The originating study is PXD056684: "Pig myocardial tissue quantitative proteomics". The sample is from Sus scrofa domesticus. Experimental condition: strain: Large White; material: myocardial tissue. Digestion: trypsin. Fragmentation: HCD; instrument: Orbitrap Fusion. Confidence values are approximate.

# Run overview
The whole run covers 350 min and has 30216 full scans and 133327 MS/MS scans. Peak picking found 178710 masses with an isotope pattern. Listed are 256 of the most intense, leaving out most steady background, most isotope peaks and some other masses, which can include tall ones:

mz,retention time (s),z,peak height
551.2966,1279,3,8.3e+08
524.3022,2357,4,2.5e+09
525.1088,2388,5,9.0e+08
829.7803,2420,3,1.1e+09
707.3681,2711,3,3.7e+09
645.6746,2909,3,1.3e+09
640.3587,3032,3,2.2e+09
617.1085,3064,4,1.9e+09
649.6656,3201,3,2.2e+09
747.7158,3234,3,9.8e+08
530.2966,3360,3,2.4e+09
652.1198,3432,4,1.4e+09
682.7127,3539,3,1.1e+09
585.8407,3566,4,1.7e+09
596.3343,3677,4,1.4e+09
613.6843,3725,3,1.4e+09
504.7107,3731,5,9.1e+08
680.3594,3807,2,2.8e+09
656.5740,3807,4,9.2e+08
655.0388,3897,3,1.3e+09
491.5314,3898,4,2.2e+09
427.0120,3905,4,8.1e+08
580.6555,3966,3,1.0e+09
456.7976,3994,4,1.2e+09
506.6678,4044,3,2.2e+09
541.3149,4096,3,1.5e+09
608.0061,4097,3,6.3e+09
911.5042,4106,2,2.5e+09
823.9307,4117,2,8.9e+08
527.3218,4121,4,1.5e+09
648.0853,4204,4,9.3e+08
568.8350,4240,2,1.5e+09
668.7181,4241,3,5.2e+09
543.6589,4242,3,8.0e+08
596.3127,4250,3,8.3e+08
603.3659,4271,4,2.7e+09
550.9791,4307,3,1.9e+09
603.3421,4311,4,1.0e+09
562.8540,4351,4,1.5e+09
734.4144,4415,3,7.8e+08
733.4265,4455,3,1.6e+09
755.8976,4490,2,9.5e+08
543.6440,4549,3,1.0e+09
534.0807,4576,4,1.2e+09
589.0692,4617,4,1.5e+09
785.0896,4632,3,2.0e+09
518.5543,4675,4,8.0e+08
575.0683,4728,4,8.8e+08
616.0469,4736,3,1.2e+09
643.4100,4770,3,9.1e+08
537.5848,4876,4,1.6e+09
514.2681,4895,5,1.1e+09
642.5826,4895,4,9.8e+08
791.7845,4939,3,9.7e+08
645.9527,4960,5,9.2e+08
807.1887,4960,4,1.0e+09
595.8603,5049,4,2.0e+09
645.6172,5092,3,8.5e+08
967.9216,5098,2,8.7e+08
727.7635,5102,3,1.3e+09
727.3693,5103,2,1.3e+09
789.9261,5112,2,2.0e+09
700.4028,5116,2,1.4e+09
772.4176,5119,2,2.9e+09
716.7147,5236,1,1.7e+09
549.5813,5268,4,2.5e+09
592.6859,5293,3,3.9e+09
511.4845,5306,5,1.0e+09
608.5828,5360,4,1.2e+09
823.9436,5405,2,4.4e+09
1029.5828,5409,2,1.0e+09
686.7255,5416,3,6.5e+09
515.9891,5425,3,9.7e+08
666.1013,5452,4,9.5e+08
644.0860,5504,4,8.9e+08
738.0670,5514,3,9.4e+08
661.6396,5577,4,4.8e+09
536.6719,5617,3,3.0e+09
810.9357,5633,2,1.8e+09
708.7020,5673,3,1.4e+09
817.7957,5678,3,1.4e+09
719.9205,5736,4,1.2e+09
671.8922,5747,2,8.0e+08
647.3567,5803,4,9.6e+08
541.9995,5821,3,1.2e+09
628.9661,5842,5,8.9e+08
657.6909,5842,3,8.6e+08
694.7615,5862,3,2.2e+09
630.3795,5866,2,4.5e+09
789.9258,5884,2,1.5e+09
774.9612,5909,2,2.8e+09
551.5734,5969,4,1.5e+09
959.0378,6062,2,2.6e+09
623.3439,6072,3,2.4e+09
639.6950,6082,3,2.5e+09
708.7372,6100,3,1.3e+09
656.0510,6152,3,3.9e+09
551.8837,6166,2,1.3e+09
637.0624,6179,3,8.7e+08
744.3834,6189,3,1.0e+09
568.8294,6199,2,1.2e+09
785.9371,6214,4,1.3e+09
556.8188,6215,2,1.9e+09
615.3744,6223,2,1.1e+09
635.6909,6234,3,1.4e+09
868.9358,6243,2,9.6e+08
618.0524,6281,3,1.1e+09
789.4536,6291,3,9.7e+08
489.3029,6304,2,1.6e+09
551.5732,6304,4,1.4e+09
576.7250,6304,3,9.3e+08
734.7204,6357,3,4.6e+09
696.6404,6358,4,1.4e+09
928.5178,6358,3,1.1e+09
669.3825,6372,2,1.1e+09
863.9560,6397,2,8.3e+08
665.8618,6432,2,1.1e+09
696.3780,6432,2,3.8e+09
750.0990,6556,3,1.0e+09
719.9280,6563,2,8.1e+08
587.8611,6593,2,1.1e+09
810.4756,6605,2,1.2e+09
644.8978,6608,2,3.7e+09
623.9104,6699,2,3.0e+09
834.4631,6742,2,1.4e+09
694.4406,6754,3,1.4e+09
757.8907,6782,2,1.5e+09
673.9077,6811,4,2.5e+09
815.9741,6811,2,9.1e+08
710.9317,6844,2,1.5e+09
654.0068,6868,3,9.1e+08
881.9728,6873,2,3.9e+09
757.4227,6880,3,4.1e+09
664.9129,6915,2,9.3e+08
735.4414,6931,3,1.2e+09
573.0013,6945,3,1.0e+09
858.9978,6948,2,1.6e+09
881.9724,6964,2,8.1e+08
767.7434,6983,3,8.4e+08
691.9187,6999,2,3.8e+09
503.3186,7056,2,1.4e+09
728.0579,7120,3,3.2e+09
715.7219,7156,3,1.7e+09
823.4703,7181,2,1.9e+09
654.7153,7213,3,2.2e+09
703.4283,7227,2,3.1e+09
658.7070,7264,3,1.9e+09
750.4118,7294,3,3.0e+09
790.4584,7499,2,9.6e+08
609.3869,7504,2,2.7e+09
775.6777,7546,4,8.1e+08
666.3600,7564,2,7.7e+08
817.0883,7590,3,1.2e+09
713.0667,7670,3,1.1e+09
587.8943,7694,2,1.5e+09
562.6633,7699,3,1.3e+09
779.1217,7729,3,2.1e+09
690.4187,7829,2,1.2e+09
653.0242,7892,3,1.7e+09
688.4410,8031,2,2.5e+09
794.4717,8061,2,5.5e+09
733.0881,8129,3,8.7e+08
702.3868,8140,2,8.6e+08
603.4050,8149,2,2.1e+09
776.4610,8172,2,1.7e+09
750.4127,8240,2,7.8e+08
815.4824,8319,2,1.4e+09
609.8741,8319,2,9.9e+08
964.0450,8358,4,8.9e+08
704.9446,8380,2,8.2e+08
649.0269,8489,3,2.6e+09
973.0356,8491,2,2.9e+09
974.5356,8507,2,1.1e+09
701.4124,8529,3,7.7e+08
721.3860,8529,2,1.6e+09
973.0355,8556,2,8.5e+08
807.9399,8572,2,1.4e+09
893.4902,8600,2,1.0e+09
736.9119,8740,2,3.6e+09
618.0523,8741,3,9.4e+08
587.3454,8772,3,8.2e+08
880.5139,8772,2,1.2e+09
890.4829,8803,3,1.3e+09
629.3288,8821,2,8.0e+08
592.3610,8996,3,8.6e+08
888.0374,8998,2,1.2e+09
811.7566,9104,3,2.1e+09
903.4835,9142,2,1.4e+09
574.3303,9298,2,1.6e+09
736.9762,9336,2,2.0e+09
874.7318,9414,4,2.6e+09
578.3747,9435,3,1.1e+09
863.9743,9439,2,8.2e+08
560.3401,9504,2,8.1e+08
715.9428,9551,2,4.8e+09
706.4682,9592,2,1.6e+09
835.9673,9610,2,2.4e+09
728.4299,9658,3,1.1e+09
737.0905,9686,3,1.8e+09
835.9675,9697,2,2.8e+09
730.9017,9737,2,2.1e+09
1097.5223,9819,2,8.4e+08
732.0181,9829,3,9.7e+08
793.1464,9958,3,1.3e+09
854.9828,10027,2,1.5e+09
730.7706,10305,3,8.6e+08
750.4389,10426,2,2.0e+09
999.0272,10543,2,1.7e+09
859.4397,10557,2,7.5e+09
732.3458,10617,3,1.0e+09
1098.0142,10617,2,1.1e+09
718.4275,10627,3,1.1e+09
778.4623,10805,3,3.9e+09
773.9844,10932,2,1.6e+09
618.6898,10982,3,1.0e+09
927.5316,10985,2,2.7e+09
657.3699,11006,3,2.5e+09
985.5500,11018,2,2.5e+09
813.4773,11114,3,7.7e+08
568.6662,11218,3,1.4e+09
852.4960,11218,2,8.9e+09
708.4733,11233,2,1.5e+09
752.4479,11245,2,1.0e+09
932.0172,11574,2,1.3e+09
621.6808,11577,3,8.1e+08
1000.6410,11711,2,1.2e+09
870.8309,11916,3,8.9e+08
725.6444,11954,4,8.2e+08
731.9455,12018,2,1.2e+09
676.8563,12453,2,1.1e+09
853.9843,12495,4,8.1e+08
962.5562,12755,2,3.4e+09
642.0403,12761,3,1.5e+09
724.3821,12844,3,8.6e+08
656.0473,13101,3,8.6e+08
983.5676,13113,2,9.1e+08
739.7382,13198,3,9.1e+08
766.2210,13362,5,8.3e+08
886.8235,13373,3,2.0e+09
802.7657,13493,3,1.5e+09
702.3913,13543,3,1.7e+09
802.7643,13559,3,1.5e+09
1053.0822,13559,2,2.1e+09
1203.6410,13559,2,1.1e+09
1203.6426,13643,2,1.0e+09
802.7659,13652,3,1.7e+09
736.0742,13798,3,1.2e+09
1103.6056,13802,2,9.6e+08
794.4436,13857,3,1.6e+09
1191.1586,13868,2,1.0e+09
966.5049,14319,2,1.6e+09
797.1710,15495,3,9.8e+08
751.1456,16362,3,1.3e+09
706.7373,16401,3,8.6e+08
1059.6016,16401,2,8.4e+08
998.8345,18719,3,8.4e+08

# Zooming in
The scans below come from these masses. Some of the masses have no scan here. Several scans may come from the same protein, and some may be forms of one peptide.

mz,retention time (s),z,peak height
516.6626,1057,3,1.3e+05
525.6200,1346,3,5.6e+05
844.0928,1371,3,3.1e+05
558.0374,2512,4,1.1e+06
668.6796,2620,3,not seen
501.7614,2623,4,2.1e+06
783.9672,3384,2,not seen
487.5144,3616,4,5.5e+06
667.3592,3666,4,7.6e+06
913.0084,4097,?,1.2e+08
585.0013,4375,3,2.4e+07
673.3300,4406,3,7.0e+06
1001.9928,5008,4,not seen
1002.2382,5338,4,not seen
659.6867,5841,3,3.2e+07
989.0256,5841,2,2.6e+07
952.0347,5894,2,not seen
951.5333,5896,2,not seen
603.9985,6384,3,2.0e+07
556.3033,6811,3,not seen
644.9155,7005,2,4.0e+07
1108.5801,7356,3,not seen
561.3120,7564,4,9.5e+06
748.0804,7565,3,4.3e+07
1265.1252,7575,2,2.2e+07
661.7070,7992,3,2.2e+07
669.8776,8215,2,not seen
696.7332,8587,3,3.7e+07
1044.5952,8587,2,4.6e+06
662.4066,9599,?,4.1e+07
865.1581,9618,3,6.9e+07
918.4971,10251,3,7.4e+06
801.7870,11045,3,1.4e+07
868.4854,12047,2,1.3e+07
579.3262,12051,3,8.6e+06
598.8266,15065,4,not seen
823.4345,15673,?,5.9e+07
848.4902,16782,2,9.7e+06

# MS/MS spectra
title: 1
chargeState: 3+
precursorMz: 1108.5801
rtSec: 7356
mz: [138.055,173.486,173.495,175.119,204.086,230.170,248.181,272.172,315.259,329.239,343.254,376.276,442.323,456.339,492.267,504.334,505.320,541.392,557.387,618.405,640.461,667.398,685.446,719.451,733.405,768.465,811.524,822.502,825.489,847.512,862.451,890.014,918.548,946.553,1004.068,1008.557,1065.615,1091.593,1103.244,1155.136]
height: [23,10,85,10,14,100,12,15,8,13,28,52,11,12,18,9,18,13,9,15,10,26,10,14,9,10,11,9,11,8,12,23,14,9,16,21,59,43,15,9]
Peak annotations:
376.276  y(1) +K[+229.1629]
504.334  y(2) +Q
667.398  y(3) +Y
343.254  b(1) +[+229.1629]-L
456.339  b(2) +L
557.387  b(3) +T
685.446  b(4) +Q
822.502  b(5) +H
768.465  b(9)^2
825.489  b(10)^2 +N
890.014  b(11)^2 +E
946.553  b(12)^2 +I
1004.068  b(13)^2 +D
315.259  a(1)
230.170  whole tag
Potential peptides:
1) [+229.1629]-LLTQHENIK[+229.1629]NEIDNYEEDYQK[+229.1629], 0.99
Protein: Spectrin beta chain (A0A480YNX2)

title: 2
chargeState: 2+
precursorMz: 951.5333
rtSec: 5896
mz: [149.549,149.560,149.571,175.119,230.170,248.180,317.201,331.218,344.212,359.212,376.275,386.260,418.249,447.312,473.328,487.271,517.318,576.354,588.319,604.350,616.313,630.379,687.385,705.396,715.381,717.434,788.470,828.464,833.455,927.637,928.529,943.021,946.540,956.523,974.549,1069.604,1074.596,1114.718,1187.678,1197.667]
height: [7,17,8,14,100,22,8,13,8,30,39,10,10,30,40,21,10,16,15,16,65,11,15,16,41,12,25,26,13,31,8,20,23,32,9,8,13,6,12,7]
Peak annotations:
376.275  y(1) +K[+229.1629]
447.312  y(2) +A
576.354  y(3) +E
705.396  y(4) +E
833.455  y(5) +Q
946.540  y(6) +L
1074.596  y(7) +Q
1187.678  y(8) +L
359.212  b(1) +[+229.1629]-E
487.271  b(2) +Q
616.313  b(3) +E
715.381  b(4) +V
828.464  b(5) +L
956.523  b(6) +Q
1069.604  b(7) +L
1197.667  b(8) +Q
687.385  y(4)-H2O
928.529  y(6)-H2O
331.218  a(1)
588.319  a(3)
943.021  parent-NH3^2
230.170  whole tag
Potential peptides:
1) [+229.1629]-EQEVLQLQEEAK[+229.1629], 0.99
Protein: Small ribosomal subunit protein mS26 (MRPS26, A0A8D1E475)

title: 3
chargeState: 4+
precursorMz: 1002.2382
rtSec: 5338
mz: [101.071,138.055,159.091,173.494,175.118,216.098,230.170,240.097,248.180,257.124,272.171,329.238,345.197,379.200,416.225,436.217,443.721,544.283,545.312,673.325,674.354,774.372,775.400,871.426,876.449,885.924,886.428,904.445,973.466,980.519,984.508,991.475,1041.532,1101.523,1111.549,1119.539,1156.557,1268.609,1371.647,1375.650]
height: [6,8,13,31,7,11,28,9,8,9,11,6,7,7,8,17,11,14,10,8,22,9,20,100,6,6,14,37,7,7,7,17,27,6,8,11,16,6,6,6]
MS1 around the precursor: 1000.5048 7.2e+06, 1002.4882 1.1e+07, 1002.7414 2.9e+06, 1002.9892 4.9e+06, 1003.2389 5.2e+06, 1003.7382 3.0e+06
Peak annotations:
175.118  y(1) +R
272.171  y(2) +P
416.225  y(4) +GS
544.283  y(5) +Q
673.325  y(6) +E
774.372  y(7) +T
871.426  y(8) +P
436.217  y(8)^2
984.508  y(9) +L
1041.532  y(10) +G
1156.557  y(11) +N[+0.9840]
1371.647  y(13) +SQ
329.238  b(1) +[+229.1629]-V
545.312  b(3) +SE
674.354  b(4) +E
775.400  b(5) +T
904.445  b(6) +E
991.475  b(7) +S
1119.539  b(8) +Q
1375.650  b(10) +QQ
1111.549  b(15)^2
1268.609  b(18)^2 +GEQ
886.428  b(6)-H2O
973.466  b(7)-H2O
1101.523  b(8)-H2O
876.449  a(6)
216.098  internal-SQ
257.124  internal-QQ
101.071  imm Q
159.091  imm W
230.170  whole tag
Potential peptides:
1) [+229.1629]-VSEETESQQQWDTSK[+229.1629]GEQVSQN[+0.9840]GLPTEQGSPR, 0.99
Protein: Spectrin beta chain (A0A480YNX2)

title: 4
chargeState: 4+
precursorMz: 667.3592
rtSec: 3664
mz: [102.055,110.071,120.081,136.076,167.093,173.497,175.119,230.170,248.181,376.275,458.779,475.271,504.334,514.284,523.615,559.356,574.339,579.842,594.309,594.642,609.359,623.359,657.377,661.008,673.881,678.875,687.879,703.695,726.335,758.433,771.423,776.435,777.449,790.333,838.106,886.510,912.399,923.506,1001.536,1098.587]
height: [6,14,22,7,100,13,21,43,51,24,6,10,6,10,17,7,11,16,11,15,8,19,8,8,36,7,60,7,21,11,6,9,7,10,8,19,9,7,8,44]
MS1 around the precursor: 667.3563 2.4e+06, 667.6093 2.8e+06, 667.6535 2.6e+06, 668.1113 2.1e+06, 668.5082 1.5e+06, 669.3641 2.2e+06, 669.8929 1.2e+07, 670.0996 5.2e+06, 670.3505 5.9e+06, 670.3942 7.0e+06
Peak annotations:
175.119  y(1) +R
559.356  y(5)
886.510  y(8) +QAQ
1001.536  y(9) +D
1098.587  y(10) +P
458.779  b(4)^2
579.842  b(6)^2 +LE
623.359  b(7)^2 +S
687.879  b(8)^2 +E
523.615  b(9)^3 +H[+57.0215]
594.309  b(11)^3 +PD
678.875  b(8)-H2O^2
102.055  imm E
110.071  imm H
230.170  whole tag
594.642  b(11)^3+i
Potential peptides:
1) [+229.1629]-EAEK[+229.1629]LESEH[+57.0215]PDQAQAILSR, 0.90
Protein: Spectrin beta chain (A0A480YNX2)

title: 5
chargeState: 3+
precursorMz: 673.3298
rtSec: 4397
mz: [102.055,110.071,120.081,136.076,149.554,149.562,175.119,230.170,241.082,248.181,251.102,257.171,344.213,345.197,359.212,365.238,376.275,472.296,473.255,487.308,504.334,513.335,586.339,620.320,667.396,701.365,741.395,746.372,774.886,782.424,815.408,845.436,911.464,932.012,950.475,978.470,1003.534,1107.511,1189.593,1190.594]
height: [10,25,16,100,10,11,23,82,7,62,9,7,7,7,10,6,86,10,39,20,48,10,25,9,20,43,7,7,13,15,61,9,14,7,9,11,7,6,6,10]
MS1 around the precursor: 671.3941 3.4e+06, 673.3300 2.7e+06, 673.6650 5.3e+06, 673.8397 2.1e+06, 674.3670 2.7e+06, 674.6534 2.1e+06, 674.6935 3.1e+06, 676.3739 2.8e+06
Relative to scan 1, the neutral mass is about 1305.75 Da lighter. Recurring here: that scan's y(1), y(2) and y(3).
Peak annotations:
376.275  y(1) +K[+229.1629]
504.334  y(2) +Q
667.396  y(3) +Y
782.424  y(4) +D
911.464  y(5) +E
344.213  b(1) +[+229.1629]-N
473.255  b(2) +E
586.339  b(3) +I
701.365  b(4) +D
815.408  b(5) +N
978.470  b(6) +Y
1107.511  b(7) +E
487.308  y(2)-NH3
950.475  a(6)
102.055  imm E
136.076  imm Y
230.170  whole tag
Potential peptides:
1) [+229.1629]-NEIDNYEEDYQK[+229.1629], 0.99
Protein: Spectrin beta chain (A0A480YNX2)

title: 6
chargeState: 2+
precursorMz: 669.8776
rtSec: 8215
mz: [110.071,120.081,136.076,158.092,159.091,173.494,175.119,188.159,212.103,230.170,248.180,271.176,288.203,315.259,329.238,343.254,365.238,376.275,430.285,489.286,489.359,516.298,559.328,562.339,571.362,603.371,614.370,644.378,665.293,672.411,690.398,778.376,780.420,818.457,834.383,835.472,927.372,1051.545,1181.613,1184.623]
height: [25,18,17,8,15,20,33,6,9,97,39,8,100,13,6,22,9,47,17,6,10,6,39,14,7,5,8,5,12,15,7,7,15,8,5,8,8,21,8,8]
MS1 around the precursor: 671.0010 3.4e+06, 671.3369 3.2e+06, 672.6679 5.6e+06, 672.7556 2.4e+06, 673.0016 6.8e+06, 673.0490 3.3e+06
Peak annotations:
175.119  y(1) +R
288.203  y(2) +L
780.420  y(6)
343.254  b(1) +[+229.1629]-I
559.328  b(3) +TD
672.411  b(4) +L
835.472  b(5) +Y
1051.545  b(7) +TD
158.092  y(1)-NH3
271.176  y(2)-NH3
315.259  a(1)
136.076  imm Y
230.170  whole tag
Potential peptides:
1) [+229.1629]-ITDLYTDLR, 0.99
Protein: Spectrin beta chain (A0A480YNX2)

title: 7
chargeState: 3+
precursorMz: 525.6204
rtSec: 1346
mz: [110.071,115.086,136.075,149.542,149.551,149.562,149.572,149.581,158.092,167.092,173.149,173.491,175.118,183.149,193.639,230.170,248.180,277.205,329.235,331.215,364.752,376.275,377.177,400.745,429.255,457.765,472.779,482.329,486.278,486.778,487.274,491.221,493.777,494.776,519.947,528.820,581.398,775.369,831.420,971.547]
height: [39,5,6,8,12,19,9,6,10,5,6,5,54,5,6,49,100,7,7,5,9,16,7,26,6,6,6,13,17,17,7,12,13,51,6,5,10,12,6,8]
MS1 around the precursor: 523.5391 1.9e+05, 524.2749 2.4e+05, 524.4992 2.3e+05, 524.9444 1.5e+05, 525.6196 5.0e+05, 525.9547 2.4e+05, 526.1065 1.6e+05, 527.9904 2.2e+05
Peak annotations:
175.118  y(1) +R
377.177  y(3) +SD
491.221  y(4) +N
775.369  y(7) +GNI
193.639  b(1)^2 +[+229.1629]-R
400.745  b(5)^2
429.255  b(6)^2 +G
971.547  b(7) +N
486.278  b(7)^2
158.092  y(1)-NH3
482.329  b(2)-NH3
581.398  b(3)-NH3
519.947  parent-NH3^3
230.170  whole tag
486.778  b(7)^2+i
Potential peptides:
1) [+229.1629]-RLVSDGNINSDR, 0.99
Protein: Spectrin beta chain (A0A480YNX2)

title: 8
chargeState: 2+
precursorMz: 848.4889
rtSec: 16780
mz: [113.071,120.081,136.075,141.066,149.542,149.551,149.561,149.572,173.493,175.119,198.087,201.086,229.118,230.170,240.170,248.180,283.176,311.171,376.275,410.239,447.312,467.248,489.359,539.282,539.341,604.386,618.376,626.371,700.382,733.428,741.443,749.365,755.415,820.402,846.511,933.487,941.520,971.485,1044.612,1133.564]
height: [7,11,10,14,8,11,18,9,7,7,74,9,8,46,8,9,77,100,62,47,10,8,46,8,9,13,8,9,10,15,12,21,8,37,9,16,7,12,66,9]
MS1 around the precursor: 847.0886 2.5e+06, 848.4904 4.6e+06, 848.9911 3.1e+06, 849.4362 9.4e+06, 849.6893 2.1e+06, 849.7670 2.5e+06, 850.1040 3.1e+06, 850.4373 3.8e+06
Peak annotations:
175.119  y(1) +R
136.075  imm Y
230.170  whole tag
Potential peptides:
1) [+229.1629]-LSSGGGGGTK[+229.1629]YPR selected as M+1, 0.20
2) [+229.1629]-AEGFISLPEFK[+229.1629], 0.15
The fragments do not clearly separate these candidates.
Likely interfering peptide: [+229.1629]-AAFDDAIAELDTLSEESYK[+229.1629], charge 3, m/z 849.44; its peaks: y(1) 376.275, y(2) 539.341, y(3) 626.371, b(5) 749.365, y(4) 755.415, b(6) 820.402, b(7) 933.487, y(6) 971.485, b(9) 1133.564

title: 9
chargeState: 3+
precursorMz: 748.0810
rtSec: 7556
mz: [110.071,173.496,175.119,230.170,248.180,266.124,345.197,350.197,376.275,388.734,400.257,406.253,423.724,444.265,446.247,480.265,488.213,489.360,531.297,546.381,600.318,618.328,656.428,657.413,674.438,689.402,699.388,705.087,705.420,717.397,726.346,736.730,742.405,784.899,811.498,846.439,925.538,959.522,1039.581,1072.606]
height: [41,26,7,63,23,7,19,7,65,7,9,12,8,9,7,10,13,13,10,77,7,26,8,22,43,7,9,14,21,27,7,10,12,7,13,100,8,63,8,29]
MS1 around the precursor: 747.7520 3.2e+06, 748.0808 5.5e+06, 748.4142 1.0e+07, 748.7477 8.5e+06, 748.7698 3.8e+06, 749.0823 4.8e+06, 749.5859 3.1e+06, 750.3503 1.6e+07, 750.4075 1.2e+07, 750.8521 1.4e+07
Peak annotations:
376.275  y(1) +K[+229.1629]
489.360  y(2) +I
546.381  y(3) +G
674.438  y(4) +Q
811.498  y(5) +H
406.253  y(5)^2
925.538  y(6) +N
1039.581  y(7) +N
345.197  b(1) +[+229.1629]-D
444.265  b(2) +V
531.297  b(3) +S
618.328  b(4) +S
717.397  b(5) +V
846.439  b(6) +E
959.522  b(7) +L
1072.606  b(8) +L
784.899  b(12)^2
656.428  y(4)-H2O
657.413  y(4)-NH3
600.318  b(4)-H2O
699.388  b(5)-H2O
689.402  a(5)
742.405  parent-NH3^3
266.124  internal-HQ
110.071  imm H
230.170  whole tag
Potential peptides:
1) [+229.1629]-DVSSVELLMNNHQGIK[+229.1629], 0.99
Protein: Spectrin beta chain (A0A480YNX2)

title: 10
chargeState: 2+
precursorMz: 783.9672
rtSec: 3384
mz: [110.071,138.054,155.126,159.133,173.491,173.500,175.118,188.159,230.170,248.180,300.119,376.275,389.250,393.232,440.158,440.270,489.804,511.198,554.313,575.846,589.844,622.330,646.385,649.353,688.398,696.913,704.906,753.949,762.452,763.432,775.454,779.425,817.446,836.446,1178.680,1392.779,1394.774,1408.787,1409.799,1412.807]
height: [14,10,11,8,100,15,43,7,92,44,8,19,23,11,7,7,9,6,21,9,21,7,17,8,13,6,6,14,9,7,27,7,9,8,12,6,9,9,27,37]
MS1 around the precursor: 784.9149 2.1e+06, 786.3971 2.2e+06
Peak annotations:
175.118  y(1) +R
389.250  y(3) +LT
688.398  y(6) +VAE
817.446  y(7) +E
393.232  b(1) +[+229.1629]-Y
489.804  b(4)^2 +K[+229.1629]EV
1178.680  b(6) +AE
589.844  b(6)^2
646.385  b(7)^2 +L
696.913  b(8)^2 +T
775.454  parent-NH3^2
230.170  whole tag
Potential peptides:
1) [+229.1629]-YK[+229.1629]EVAELTR, 0.99
Protein: Spectrin beta chain (A0A480YNX2)

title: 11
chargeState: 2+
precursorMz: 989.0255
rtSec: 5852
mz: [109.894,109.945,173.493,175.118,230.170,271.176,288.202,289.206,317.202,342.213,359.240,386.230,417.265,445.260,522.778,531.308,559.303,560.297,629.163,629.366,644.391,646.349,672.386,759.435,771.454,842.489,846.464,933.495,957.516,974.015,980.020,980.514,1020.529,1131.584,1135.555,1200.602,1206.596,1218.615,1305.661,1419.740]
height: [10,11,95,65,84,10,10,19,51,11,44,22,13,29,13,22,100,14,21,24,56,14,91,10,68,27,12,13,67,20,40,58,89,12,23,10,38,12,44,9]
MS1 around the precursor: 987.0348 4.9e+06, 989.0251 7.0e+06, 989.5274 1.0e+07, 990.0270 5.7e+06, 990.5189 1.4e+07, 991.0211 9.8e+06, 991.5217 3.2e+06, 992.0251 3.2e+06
Peak annotations:
175.118  y(1) +R
288.202  y(2) +I
359.240  y(3) +A
646.349  y(6) +SAE
759.435  y(7) +L
846.464  y(8) +S
933.495  y(9) +S
1020.529  y(10) +S
1135.555  y(11) +D
1206.596  y(12) +A
1305.661  y(13) +V
317.202  b(1) +[+229.1629]-S
445.260  b(2) +Q
559.303  b(3) +N
672.386  b(4) +I
771.454  b(5) +V
842.489  b(6) +A
957.516  b(7) +D
1131.584  b(9) +SS
1218.615  b(10) +S
271.176  y(2)-NH3
342.213  y(3)-NH3
1200.602  b(10)-H2O
289.206  a(1)
417.265  a(2)
531.308  a(3)
644.391  a(4)
980.020  parent-H2O^2
980.514  parent-NH3^2
230.170  whole tag
Potential peptides:
1) [+229.1629]-SQNIVADSSSLSAEAIR, 0.99
Protein: Spectrin beta chain (A0A480YNX2)

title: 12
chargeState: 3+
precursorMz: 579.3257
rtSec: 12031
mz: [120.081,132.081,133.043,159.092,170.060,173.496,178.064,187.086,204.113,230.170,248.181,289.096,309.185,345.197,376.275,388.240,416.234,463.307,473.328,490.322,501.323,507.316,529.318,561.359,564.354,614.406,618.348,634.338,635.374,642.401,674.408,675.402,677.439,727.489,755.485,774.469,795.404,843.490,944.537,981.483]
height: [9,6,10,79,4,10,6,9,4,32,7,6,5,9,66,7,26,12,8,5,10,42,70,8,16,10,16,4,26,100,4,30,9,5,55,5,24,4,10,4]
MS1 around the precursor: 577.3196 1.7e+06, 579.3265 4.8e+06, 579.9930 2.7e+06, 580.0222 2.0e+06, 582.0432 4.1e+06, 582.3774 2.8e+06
Peak annotations:
376.275  y(1) +K[+229.1629]
507.316  y(2) +M
635.374  y(3) +Q
795.404  y(4) +C[+57.0215]
981.483  y(5) +W
345.197  b(1) +[+229.1629]-D
416.234  b(2) +A
529.318  b(3) +L
642.401  b(4) +L
755.485  b(5) +L
618.348  y(3)-NH3
388.240  a(2)
501.323  a(3)
614.406  a(4)
727.489  a(5)
289.096  internal-C[+57.0215]Q
133.043  imm C(cam)
159.092  imm W
230.170  whole tag
Potential peptides:
1) [+229.1629]-DALLLWC[+57.0215]QMK[+229.1629], 0.99
Protein: Spectrin beta chain (A0A480YNX2)

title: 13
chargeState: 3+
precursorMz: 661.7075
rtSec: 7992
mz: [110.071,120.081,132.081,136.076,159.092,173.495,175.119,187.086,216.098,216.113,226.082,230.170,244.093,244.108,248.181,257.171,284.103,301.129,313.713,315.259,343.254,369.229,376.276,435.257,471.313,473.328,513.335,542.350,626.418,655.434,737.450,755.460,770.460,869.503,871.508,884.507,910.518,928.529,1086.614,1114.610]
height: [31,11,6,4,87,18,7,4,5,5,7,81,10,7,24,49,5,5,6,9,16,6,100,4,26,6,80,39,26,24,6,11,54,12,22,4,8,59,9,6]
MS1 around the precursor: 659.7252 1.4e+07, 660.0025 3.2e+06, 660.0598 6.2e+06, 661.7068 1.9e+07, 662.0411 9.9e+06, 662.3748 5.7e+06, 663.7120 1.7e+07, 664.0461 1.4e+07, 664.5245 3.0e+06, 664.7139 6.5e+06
Peak annotations:
376.276  y(1) +K[+229.1629]
513.335  y(2) +H
257.171  y(2)^2
626.418  y(3) +L
313.713  y(3)^2
755.460  y(4) +E
869.503  y(5) +N
435.257  y(5)^2
343.254  b(1) +[+229.1629]-L
471.313  b(2) +Q
542.350  b(3) +A
655.434  b(4) +L
770.460  b(5) +D
871.508  b(6) +T
928.529  b(7) +G
1114.610  b(8) +W
737.450  y(4)-H2O
369.229  y(4)-H2O^2
910.518  b(7)-H2O
315.259  a(1)
1086.614  a(8)
216.098  internal-NE-CO
216.113  internal-GW-CO
226.082  internal-NE-H2O
244.093  internal-NE
244.108  internal-GW
301.129  internal-WN
110.071  imm H
159.092  imm W
230.170  whole tag
Potential peptides:
1) [+229.1629]-LQALDTGWNELHK[+229.1629], 0.99
Protein: Spectrin beta chain (A0A480YNX2)

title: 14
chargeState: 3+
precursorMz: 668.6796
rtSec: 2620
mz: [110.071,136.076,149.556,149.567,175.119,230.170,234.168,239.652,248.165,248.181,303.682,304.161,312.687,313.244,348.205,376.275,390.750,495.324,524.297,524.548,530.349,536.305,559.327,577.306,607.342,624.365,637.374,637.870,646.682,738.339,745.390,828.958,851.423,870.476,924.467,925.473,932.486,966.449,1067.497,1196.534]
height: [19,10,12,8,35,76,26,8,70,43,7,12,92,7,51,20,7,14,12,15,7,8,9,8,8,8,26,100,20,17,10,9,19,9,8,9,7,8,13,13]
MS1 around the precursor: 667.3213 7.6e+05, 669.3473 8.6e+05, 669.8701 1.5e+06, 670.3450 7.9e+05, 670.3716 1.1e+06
Peak annotations:
175.119  y(1) +R
304.161  y(2) +E
738.339  y(6)
851.423  y(7) +I
966.449  y(8) +D
1067.497  y(9) +T
1196.534  y(10) +E
495.324  b(2) +[+229.1629]-KH
248.165  b(2)^2
624.365  b(3) +E
312.687  b(3)^2
348.205  b(4)^2 +A
577.306  b(8)^2
239.652  b(2)-NH3^2
607.342  b(3)-NH3
303.682  b(3)-H2O^2
110.071  imm H
136.076  imm Y
230.170  whole tag
Potential peptides:
1) [+229.1629]-KHEAIETDIAAYEER, 0.98
Protein: Spectrin beta chain (A0A480YNX2)

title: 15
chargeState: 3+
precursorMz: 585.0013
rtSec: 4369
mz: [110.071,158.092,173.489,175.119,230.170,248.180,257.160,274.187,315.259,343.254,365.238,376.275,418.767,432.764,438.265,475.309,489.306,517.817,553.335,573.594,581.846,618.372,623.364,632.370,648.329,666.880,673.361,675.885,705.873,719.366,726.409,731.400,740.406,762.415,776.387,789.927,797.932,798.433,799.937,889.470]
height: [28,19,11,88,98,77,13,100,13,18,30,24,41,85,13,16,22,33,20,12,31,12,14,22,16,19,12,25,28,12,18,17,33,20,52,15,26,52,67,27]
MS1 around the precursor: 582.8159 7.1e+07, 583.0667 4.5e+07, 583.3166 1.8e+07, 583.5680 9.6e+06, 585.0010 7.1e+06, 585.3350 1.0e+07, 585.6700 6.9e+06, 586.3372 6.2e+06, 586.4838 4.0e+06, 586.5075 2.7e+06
Peak annotations: none
Potential peptides: unassigned

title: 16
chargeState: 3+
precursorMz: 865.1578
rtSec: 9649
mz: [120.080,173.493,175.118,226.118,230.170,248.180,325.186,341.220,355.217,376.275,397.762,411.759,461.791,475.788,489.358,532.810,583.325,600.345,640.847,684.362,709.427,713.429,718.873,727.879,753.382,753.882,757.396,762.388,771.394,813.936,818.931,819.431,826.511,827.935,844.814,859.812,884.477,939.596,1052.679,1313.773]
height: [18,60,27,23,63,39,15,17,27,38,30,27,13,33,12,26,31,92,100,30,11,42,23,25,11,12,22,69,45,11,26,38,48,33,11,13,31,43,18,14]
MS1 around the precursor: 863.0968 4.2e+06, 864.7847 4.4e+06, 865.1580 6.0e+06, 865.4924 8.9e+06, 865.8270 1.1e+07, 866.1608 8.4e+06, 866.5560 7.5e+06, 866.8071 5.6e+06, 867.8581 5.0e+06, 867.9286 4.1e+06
Peak annotations: none
Potential peptides: unidentified

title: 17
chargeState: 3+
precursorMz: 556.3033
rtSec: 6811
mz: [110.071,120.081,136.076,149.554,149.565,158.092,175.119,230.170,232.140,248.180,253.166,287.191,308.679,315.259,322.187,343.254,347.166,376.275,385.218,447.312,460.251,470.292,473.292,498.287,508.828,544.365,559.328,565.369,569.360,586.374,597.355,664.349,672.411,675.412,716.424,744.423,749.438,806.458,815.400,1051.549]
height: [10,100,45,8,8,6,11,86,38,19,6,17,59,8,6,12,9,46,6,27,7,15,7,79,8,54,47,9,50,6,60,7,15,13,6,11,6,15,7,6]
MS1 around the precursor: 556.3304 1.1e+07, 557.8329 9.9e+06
Compared with scan 6, this peptide measures about 328.15 Da heavier. Shared peaks include scan 6's b(1), b(3), b(4), b(7) and y(1).
Peak annotations:
175.119  y(1) +R
232.140  y(2) +G
347.166  y(3) +D
308.679  y(5)^2 +LR
343.254  b(1) +[+229.1629]-I
559.328  b(3) +TD
672.411  b(4) +L
1051.549  b(7) +YTD
158.092  y(1)-NH3
815.400  y(7)-NH3
315.259  a(1)
385.218  internal-DLR
136.076  imm Y
230.170  whole tag
Potential peptides:
1) [+229.1629]-ITDLYTDLRDGR, 0.99
Protein: Spectrin beta chain (A0A480YNX2)
Likely interfering peptide: [+229.1629]-GPNVFQGYLK[+229.1629]DPAK[+229.1629], charge 4, m/z 556.08; its peaks: y(1) 376.275, y(2) 447.312, b(3) 498.287, y(3) 544.365, b(4) 597.355, b(5) 744.423

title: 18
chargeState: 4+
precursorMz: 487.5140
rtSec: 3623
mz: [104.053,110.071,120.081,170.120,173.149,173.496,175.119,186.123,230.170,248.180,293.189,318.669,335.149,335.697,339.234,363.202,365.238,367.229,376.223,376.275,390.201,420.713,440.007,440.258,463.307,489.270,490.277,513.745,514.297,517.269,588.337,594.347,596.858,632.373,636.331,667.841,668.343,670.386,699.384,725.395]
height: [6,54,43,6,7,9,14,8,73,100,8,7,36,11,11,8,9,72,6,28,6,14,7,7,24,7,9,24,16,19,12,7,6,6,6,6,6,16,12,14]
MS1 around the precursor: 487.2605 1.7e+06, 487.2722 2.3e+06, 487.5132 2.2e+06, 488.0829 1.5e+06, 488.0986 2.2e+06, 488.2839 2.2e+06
Peak annotations:
175.119  y(1) +R
335.149  y(2) +C[+57.0215]
517.269  y(6)^2
667.841  y(9)^2 +GML
367.229  b(1) +[+229.1629]-H
514.297  b(2) +F
670.386  b(4) +VG
335.697  b(4)^2
339.234  a(1)
699.384  internal-PEK[+229.1629]D
104.053  imm M
110.071  imm H
120.081  imm F
230.170  whole tag
668.343  y(9)^2+i
Potential peptides:
1) [+229.1629]-HFVGMLPEK[+229.1629]DC[+57.0215]R, 0.99
Protein: Destrin (DSTN, P60982)

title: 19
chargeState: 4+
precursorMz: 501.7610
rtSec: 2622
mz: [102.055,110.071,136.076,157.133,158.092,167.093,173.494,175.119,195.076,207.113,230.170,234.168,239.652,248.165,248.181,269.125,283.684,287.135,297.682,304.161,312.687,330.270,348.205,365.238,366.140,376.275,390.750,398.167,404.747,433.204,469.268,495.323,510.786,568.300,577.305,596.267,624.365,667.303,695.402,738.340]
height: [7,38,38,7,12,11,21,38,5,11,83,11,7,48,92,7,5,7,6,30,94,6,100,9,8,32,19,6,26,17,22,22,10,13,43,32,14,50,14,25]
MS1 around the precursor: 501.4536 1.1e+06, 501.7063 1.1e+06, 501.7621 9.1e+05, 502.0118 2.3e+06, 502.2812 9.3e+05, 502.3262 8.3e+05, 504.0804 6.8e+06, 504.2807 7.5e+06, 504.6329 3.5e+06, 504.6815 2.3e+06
Same neutral mass as scan 14, at another charge and at about the same time. The peaks in common include that scan's b(2)^2, b(3), b(3)^2, b(4)^2, b(8)^2, y(1), y(2) and y(6).
Peak annotations:
175.119  y(1) +R
304.161  y(2) +E
433.204  y(3) +E
596.267  y(4) +Y
667.303  y(5) +A
738.340  y(6) +A
495.323  b(2) +[+229.1629]-KH
248.165  b(2)^2
624.365  b(3) +E
312.687  b(3)^2
695.402  b(4) +A
348.205  b(4)^2
404.747  b(5)^2 +I
469.268  b(6)^2 +E
577.305  b(8)^2 +TD
158.092  y(1)-NH3
287.135  y(2)-NH3
239.652  b(2)-NH3^2
510.786  b(7)-H2O^2
568.300  b(8)-H2O^2
330.270  a(1)
102.055  imm E
110.071  imm H
136.076  imm Y
230.170  whole tag
Potential peptides:
1) [+229.1629]-KHEAIETDIAAYEER, 0.65
2) K[+229.1629]HEAIETDIAAYEER, 0.30
Too few site-determining ions to place the modification firmly.
Protein: Spectrin beta chain (A0A480YNX2)

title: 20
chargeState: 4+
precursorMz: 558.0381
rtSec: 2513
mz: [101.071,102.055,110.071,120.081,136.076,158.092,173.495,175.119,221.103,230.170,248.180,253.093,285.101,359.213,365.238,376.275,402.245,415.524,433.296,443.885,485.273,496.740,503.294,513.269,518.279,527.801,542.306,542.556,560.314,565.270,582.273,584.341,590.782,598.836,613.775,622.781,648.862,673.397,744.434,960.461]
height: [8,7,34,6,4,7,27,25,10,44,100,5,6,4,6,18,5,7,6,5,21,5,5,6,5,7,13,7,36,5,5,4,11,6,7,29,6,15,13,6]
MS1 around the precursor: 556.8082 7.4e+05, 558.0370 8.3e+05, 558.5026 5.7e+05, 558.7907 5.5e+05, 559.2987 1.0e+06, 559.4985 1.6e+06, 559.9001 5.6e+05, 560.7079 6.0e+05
Peak annotations:
175.119  y(1) +R
402.245  y(3) +QV
503.294  y(4) +T
560.314  y(5) +G
673.397  y(6) +L
744.434  y(7) +A
496.740  b(6)^2
565.270  b(7)^2 +H
622.781  b(8)^2 +D
415.524  b(8)^3
158.092  y(1)-NH3
542.306  y(5)-H2O
613.775  b(8)-H2O^2
101.071  imm Q
102.055  imm E
110.071  imm H
120.081  imm F
230.170  whole tag
Potential peptides:
1) [+229.1629]-M[+15.9949]HTTFEHDIQALGTQVR, 0.99
Protein: Spectrin beta chain (A0A480YNX2)

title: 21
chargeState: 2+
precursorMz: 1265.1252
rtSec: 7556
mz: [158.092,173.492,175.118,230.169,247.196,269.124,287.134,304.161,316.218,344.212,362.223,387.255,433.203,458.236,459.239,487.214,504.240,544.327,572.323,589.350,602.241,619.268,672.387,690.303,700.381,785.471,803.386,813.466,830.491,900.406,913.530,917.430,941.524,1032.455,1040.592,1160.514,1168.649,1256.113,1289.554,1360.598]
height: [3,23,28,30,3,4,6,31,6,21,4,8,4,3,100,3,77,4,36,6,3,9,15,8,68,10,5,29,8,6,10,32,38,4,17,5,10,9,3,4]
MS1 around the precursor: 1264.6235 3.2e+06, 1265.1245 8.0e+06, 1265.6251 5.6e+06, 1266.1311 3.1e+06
Peak annotations: none
Potential peptides: not identified
Some peaks fit a peptide that may have been co-isolated: [+229.1629]-NDLQLQVQAEQDNLADAEER, charge 2, m/z 1264.62; its peaks: y(1) 175.118, y(2) 304.161, y(3) 433.203, b(2) 459.239, y(4) 504.240, b(3) 572.323, y(5) 619.268, y(6) 690.303, b(4) 700.381, y(7) 803.386, b(5) 813.466, y(8) 917.430, b(6) 941.524, y(9) 1032.455, b(7) 1040.592, y(10) 1160.514, b(8) 1168.649, y(11) 1289.554, y(12) 1360.598

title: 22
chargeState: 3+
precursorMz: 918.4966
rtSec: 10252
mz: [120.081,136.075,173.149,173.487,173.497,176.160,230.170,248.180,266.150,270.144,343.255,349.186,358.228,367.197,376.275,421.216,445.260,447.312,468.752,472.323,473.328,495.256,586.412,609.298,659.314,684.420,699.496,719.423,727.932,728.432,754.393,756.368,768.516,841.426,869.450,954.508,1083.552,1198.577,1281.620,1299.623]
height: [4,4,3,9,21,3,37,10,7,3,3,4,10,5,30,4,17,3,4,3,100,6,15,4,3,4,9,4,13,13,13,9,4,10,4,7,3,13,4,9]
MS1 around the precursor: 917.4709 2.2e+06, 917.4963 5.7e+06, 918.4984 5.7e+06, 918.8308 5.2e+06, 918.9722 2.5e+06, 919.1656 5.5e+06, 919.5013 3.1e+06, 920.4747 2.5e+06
Peak annotations:
376.275  y(1) +K[+229.1629]
473.328  y(2) +P
586.412  y(3) +I
699.496  y(4) +I
727.932  y(11)^2
358.228  b(1) +[+229.1629]-Q
445.260  b(2) +S
754.393  b(5) +PPD
841.426  b(6) +S
954.508  b(7) +L
1083.552  b(8) +E
1198.577  b(9) +D
1299.623  b(10) +T
719.423  y(11)-NH3^2
1281.620  b(10)-H2O
266.150  internal-PPA
270.144  internal-PAT
367.197  internal-TPPA
495.256  internal-PPATQ
609.298  internal-PPATQN
659.314  internal-PATQNF
120.081  imm F
230.170  whole tag
728.432  y(11)^2+i
Potential peptides:
1) [+229.1629]-QSPPDSLEDTPPATQNFIIPK[+229.1629], 0.99
Protein: Serine/threonine-protein phosphatase 2A activator (A0A8D1YGK8)

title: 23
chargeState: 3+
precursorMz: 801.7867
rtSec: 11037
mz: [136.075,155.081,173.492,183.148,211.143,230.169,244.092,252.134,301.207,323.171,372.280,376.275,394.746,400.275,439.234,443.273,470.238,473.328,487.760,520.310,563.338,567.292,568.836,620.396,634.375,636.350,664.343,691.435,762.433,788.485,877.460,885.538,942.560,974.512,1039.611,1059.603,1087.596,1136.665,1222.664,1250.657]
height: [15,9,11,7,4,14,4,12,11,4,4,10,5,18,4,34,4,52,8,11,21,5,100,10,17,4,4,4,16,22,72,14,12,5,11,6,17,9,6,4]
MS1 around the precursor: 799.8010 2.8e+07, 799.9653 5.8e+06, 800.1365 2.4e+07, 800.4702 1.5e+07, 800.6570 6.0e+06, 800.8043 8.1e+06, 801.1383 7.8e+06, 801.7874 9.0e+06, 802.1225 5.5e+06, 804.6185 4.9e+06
Peak annotations: none
Potential peptides: unidentified

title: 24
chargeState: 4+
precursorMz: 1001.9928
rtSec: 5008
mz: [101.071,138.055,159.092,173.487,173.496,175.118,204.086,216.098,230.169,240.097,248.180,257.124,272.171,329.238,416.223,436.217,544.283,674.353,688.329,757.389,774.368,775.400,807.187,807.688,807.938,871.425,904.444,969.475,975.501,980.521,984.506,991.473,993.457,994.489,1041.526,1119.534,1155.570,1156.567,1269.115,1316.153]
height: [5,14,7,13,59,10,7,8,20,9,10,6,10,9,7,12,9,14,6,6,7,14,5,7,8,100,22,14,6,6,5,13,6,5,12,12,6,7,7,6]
Relative to scan 3, the neutral mass is about 0.98 Da lighter. Recurring here: scan 3's y(2), y(4), y(5), y(7), y(8), y(8)^2, y(9) and y(10). Moved by the same mass: scan 3's y(11) to 1155.570.
Peak annotations:
175.118  y(1) +R
272.171  y(2) +P
416.223  y(4) +GS
544.283  y(5) +Q
774.368  y(7) +TE
871.425  y(8) +P
436.217  y(8)^2
984.506  y(9) +L
1041.526  y(10) +G
1155.570  y(11) +N
329.238  b(1) +[+229.1629]-V
674.353  b(4) +SEE
775.400  b(5) +T
904.444  b(6) +E
991.473  b(7) +S
1119.534  b(8) +Q
757.389  b(5)-H2O
216.098  internal-SQ
257.124  internal-QQ
101.071  imm Q
159.092  imm W
230.169  whole tag
1156.567  y(11)+i
Potential peptides:
1) [+229.1629]-VSEETESQQQWDTSK[+229.1629]GEQVSQNGLPTEQGSPR, 0.90
Protein: Spectrin beta chain (A0A480YNX2)

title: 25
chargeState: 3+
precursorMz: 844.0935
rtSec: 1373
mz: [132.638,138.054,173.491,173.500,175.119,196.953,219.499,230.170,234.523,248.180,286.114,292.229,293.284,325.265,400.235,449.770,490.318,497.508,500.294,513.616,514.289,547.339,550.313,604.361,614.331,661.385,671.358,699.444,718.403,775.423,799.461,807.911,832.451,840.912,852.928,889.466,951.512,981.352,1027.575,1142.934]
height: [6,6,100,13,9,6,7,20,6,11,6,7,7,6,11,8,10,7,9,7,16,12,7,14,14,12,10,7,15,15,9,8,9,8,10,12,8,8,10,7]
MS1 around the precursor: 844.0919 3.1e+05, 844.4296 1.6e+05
Peak annotations:
490.318  y(3) +GGK[+229.1629]
547.339  y(4) +G
604.361  y(5) +G
661.385  y(6) +G
718.403  y(7) +G
775.423  y(8) +G
832.451  y(9) +G
889.466  y(10) +G
799.461  b(6)
400.235  b(6)^2
449.770  b(7)^2 +V
1027.575  b(8) +E
514.289  b(8)^2
614.331  b(10)^2 +AE
671.358  b(12)^2 +GG
840.912  b(17)-H2O^2
230.170  whole tag
Potential peptides:
1) [+229.1629]-RAAAAEVEAEGGGGGEGGGGGGGGGK[+229.1629], 0.99
Protein: vitamin-K-epoxide reductase (warfarin-sensitive) (VKORC1L1, A0A8D0XW16)

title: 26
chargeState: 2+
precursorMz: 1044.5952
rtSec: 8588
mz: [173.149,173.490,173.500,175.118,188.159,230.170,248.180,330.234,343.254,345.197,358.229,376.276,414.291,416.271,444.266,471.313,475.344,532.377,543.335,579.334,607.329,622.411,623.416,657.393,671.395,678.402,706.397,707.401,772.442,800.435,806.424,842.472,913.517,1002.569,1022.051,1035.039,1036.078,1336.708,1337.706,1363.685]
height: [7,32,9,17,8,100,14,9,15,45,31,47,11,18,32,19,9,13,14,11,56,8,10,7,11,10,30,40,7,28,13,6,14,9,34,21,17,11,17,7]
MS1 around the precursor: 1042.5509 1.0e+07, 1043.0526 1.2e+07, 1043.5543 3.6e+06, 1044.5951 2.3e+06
Peak annotations:
175.118  y(1) +R
532.377  y(2) +K[+229.1629]
358.229  b(1) +[+229.1629]-Q
471.313  b(2) +L
657.393  b(3) +W
842.472  b(5) +GQ
707.401  y(10)-H2O^2
800.435  y(11)-H2O^2
330.234  a(1)
1036.078  parent-NH3^2
230.170  whole tag
Potential peptides:
1) [+229.1629]-QLWGQLIEETEK[+229.1629]R, 0.99
Protein: Spectrin beta chain (A0A480YNX2)

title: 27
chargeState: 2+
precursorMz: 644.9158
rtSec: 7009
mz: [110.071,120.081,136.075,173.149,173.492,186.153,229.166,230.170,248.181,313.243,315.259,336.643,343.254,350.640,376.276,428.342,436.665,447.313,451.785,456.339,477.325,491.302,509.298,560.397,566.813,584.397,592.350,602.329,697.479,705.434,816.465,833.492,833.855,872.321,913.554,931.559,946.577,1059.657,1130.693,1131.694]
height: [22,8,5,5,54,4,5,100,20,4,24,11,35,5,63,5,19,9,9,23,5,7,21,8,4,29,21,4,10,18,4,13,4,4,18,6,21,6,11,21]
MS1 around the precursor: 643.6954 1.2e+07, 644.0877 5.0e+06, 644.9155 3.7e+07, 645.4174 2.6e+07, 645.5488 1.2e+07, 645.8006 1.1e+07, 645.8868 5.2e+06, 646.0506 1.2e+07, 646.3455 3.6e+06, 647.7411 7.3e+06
Peak annotations:
376.276  y(1) +K[+229.1629]
491.302  y(2) +D
592.350  y(3) +T
705.434  y(4) +L
833.492  y(5) +Q
946.577  y(6) +L
343.254  b(1) +[+229.1629]-L
456.339  b(2) +L
584.397  b(3) +Q
697.479  b(4) +L
913.554  b(6) +TD
816.465  y(5)-NH3
315.259  a(1)
428.342  a(2)
230.170  whole tag
Potential peptides:
1) [+229.1629]-LLQLTDK[+229.1629], 0.99
Protein: Spectrin beta chain (A0A480YNX2)

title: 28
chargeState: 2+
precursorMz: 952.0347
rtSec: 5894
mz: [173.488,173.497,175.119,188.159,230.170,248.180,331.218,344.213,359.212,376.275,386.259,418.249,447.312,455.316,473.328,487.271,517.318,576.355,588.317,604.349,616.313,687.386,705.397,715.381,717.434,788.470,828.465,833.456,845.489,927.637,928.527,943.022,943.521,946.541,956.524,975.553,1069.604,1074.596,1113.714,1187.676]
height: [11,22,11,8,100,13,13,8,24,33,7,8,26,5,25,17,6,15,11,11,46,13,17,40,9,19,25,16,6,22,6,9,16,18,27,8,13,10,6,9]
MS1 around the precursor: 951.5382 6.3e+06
Peak annotations:
376.275  y(1) +K[+229.1629]
447.312  y(2) +A
576.355  y(3) +E
705.397  y(4) +E
833.456  y(5) +Q
946.541  y(6) +L
1074.596  y(7) +Q
1187.676  y(8) +L
359.212  b(1) +[+229.1629]-E
487.271  b(2) +Q
616.313  b(3) +E
715.381  b(4) +V
828.465  b(5) +L
956.524  b(6) +Q
1069.604  b(7) +L
687.386  y(4)-H2O
928.527  y(6)-H2O
331.218  a(1)
588.317  a(3)
943.022  parent-NH3^2
230.170  whole tag
943.521  parent-NH3^2+i
Potential peptides:
1) [+229.1629]-EQEVLQLQEEAK[+229.1629] selected as M+1, 0.99
Protein: Small ribosomal subunit protein mS26 (MRPS26, A0A8D1E475)

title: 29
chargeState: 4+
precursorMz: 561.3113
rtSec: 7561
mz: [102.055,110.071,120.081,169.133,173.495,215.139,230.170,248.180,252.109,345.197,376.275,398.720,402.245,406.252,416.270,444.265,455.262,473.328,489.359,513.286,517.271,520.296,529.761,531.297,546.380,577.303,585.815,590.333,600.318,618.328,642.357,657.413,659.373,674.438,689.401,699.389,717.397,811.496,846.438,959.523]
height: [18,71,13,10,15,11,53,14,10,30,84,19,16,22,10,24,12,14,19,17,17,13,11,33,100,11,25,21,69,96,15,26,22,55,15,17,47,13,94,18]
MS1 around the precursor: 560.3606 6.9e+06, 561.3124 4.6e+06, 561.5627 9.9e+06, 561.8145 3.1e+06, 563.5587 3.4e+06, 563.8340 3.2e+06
Same neutral mass as scan 9, in a different charge state and at about the same time. Shared peaks include scan 9's b(6), b(7), y(1), y(2), y(3), y(4), y(5) and y(5)^2.
Peak annotations:
376.275  y(1) +K[+229.1629]
489.359  y(2) +I
546.380  y(3) +G
674.438  y(4) +Q
811.496  y(5) +H
406.252  y(5)^2
520.296  y(7)^2 +NN
585.815  y(8)^2 +M
642.357  y(9)^2 +L
345.197  b(1) +[+229.1629]-D
444.265  b(2) +V
531.297  b(3) +S
618.328  b(4) +S
717.397  b(5) +V
846.438  b(6) +E
959.523  b(7) +L
657.413  y(4)-NH3
577.303  y(8)-NH3^2
513.286  b(3)-H2O
699.389  b(5)-H2O
416.270  a(2)
590.333  a(4)
689.401  a(5)
252.109  internal-NH
102.055  imm E
110.071  imm H
230.170  whole tag
Potential peptides:
1) [+229.1629]-DVSSVELLMNNHQGIK[+229.1629], 0.99
Protein: Spectrin beta chain (A0A480YNX2)

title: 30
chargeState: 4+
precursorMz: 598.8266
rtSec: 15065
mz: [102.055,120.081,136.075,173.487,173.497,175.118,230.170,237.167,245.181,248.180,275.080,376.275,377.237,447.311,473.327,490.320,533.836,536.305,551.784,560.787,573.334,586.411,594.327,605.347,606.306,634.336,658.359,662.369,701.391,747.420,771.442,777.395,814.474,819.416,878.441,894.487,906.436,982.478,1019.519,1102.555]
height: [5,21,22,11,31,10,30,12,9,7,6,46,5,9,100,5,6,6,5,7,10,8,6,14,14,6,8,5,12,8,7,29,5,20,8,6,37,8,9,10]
Peak annotations:
376.275  y(1) +K[+229.1629]
473.327  y(2) +P
237.167  y(2)^2
586.411  y(3) +L
377.237  b(1) +[+229.1629]-F
490.320  b(2) +L
605.347  b(3) +D
662.369  b(4) +G
777.395  b(5) +D
906.436  b(6) +E
1019.519  b(7) +L
1102.555  b(8)-H2O
878.441  a(6)
594.327  parent-H2O^4
275.080  internal-C[+57.0215]N
102.055  imm E
120.081  imm F
230.170  whole tag
Potential peptides:
1) [+229.1629]-FLDGDELTLADC[+57.0215]NLLPK[+229.1629], 0.99
Protein: Chloride intracellular channel protein (CLIC5, A0A5G2Q7W2)

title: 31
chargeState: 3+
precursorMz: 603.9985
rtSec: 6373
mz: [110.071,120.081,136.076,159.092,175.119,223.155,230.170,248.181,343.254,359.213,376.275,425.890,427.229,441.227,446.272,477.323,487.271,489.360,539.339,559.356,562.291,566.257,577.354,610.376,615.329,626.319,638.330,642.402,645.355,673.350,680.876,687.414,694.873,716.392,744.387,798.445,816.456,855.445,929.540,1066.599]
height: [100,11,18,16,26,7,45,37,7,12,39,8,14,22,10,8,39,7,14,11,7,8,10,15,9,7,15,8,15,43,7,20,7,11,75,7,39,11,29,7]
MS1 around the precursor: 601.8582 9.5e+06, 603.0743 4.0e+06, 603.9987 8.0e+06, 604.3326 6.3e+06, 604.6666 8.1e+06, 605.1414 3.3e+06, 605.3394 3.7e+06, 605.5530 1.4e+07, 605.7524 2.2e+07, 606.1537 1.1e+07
Peak annotations:
175.119  y(1) +R
446.272  y(4) +SAI
559.356  y(5) +L
687.414  y(6) +Q
816.456  y(7) +E
929.540  y(8) +L
1066.599  y(9) +H
359.213  b(1) +[+229.1629]-E
487.271  b(2) +Q
673.350  b(3) +W
744.387  b(4) +A
441.227  b(5)^2 +H
562.291  b(7)^2 +LE
626.319  b(8)^2 +Q
798.445  y(7)-H2O
645.355  a(3)
716.392  a(4)
110.071  imm H
159.092  imm W
230.170  whole tag
Potential peptides:
1) [+229.1629]-EQWAHLEQLSAIR, 0.99
Protein: Spectrin beta chain (A0A480YNX2)

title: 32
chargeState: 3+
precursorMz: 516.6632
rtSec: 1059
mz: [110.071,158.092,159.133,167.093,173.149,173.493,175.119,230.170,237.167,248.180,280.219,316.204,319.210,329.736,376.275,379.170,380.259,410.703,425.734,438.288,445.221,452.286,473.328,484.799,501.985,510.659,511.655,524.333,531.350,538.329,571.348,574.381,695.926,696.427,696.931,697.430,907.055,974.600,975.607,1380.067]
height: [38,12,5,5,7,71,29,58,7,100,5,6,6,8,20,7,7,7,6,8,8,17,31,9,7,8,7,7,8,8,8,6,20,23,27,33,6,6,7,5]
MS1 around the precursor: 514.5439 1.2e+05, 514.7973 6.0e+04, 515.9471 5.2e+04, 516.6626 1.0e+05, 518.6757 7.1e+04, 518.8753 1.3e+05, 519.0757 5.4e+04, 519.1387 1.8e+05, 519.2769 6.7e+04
Peak annotations:
376.275  y(1) +K[+229.1629]
473.328  y(2) +P
237.167  y(2)^2
574.381  y(3) +T
329.736  b(2)^2 +[+229.1629]-K[+229.1629]A
380.259  b(3)^2 +T
452.286  b(5)^2 +GS
974.600  b(6) +A
538.329  b(7)^2 +T
510.659  parent-H2O^3
230.170  whole tag
975.607  b(6)+i
Potential peptides:
1) [+229.1629]-K[+229.1629]ATGSATPK[+229.1629], 0.99
Protein: H15 domain-containing protein (A0A4X1VK10)

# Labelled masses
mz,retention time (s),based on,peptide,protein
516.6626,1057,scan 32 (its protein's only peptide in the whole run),[+229.1629]-K[+229.1629]ATGSATPK[+229.1629],H15 domain-containing protein (A0A4X1VK10) (rests on one peptide)
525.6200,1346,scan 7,[+229.1629]-RLVSDGNINSDR,Spectrin beta chain (A0A480YNX2)
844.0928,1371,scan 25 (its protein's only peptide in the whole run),[+229.1629]-RAAAAEVEAEGGGGGEGGGGGGGGGK[+229.1629],VKORC1L1 (rests on one peptide)
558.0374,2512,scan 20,[+229.1629]-M[+15.9949]HTTFEHDIQALGTQVR,Spectrin beta chain (A0A480YNX2)
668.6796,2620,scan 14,[+229.1629]-KHEAIETDIAAYEER,Spectrin beta chain (A0A480YNX2)
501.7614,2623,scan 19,[+229.1629]-KHEAIETDIAAYEER (site uncertain),Spectrin beta chain (A0A480YNX2)
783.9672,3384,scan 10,[+229.1629]-YK[+229.1629]EVAELTR,Spectrin beta chain (A0A480YNX2)
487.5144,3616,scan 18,[+229.1629]-HFVGMLPEK[+229.1629]DC[+57.0215]R,DSTN
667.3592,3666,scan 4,[+229.1629]-EAEK[+229.1629]LESEH[+57.0215]PDQAQAILSR,Spectrin beta chain (A0A480YNX2)
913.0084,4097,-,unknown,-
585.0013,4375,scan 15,unknown,-
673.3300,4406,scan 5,[+229.1629]-NEIDNYEEDYQK[+229.1629],Spectrin beta chain (A0A480YNX2)
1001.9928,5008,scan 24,[+229.1629]-VSEETESQQQWDTSK[+229.1629]GEQVSQNGLPTEQGSPR,Spectrin beta chain (A0A480YNX2)
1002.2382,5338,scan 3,[+229.1629]-VSEETESQQQWDTSK[+229.1629]GEQVSQN[+0.9840]GLPTEQGSPR,Spectrin beta chain (A0A480YNX2)
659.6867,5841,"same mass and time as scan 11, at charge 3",[+229.1629]-SQNIVADSSSLSAEAIR,Spectrin beta chain (A0A480YNX2)
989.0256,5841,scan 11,[+229.1629]-SQNIVADSSSLSAEAIR,Spectrin beta chain (A0A480YNX2)
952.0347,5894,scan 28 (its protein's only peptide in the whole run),[+229.1629]-EQEVLQLQEEAK[+229.1629] selected as M+1,MRPS26 (rests on one peptide)
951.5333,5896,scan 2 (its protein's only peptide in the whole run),[+229.1629]-EQEVLQLQEEAK[+229.1629],MRPS26 (rests on one peptide)
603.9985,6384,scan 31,[+229.1629]-EQWAHLEQLSAIR,Spectrin beta chain (A0A480YNX2)
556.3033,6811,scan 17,[+229.1629]-ITDLYTDLRDGR,Spectrin beta chain (A0A480YNX2)
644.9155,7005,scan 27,[+229.1629]-LLQLTDK[+229.1629],Spectrin beta chain (A0A480YNX2)
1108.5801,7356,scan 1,[+229.1629]-LLTQHENIK[+229.1629]NEIDNYEEDYQK[+229.1629],Spectrin beta chain (A0A480YNX2)
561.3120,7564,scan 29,[+229.1629]-DVSSVELLMNNHQGIK[+229.1629],Spectrin beta chain (A0A480YNX2)
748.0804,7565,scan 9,[+229.1629]-DVSSVELLMNNHQGIK[+229.1629],Spectrin beta chain (A0A480YNX2)
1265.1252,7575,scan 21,unknown,-
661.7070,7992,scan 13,[+229.1629]-LQALDTGWNELHK[+229.1629],Spectrin beta chain (A0A480YNX2)
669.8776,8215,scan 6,[+229.1629]-ITDLYTDLR,Spectrin beta chain (A0A480YNX2)
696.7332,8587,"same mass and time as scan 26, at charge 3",[+229.1629]-QLWGQLIEETEK[+229.1629]R,Spectrin beta chain (A0A480YNX2)
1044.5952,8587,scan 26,[+229.1629]-QLWGQLIEETEK[+229.1629]R,Spectrin beta chain (A0A480YNX2)
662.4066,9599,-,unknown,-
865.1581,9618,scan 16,unknown,-
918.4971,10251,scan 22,[+229.1629]-QSPPDSLEDTPPATQNFIIPK[+229.1629],Serine/threonine-protein phosphatase 2A activator (A0A8D1YGK8)
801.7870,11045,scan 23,unknown,-
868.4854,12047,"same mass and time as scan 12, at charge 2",[+229.1629]-DALLLWC[+57.0215]QMK[+229.1629],Spectrin beta chain (A0A480YNX2)
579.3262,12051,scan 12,[+229.1629]-DALLLWC[+57.0215]QMK[+229.1629],Spectrin beta chain (A0A480YNX2)
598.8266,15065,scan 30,[+229.1629]-FLDGDELTLADC[+57.0215]NLLPK[+229.1629],CLIC5
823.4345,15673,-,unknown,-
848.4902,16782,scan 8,[+229.1629]-LSSGGGGGTK[+229.1629]YPR selected as M+1 (only a guess),-

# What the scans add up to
- Scans 1, 3, 4, 5, 6, 7, 9, 10, 11, 12, 13, 14, 17, 19, 20, 24, 26, 27, 29 and 31: 17 peptides of Spectrin beta chain (A0A480YNX2). These scans cover residues 84-95, 186-195, 472-486, 733-745, 840-848, 1027-1045, 1109-1129, 1153-1165, 1243-1254, 1557-1573, 1581-1593, 1854-1870, 1951-1966, 2001-2007 and 2118-2149 of its 2373 residues.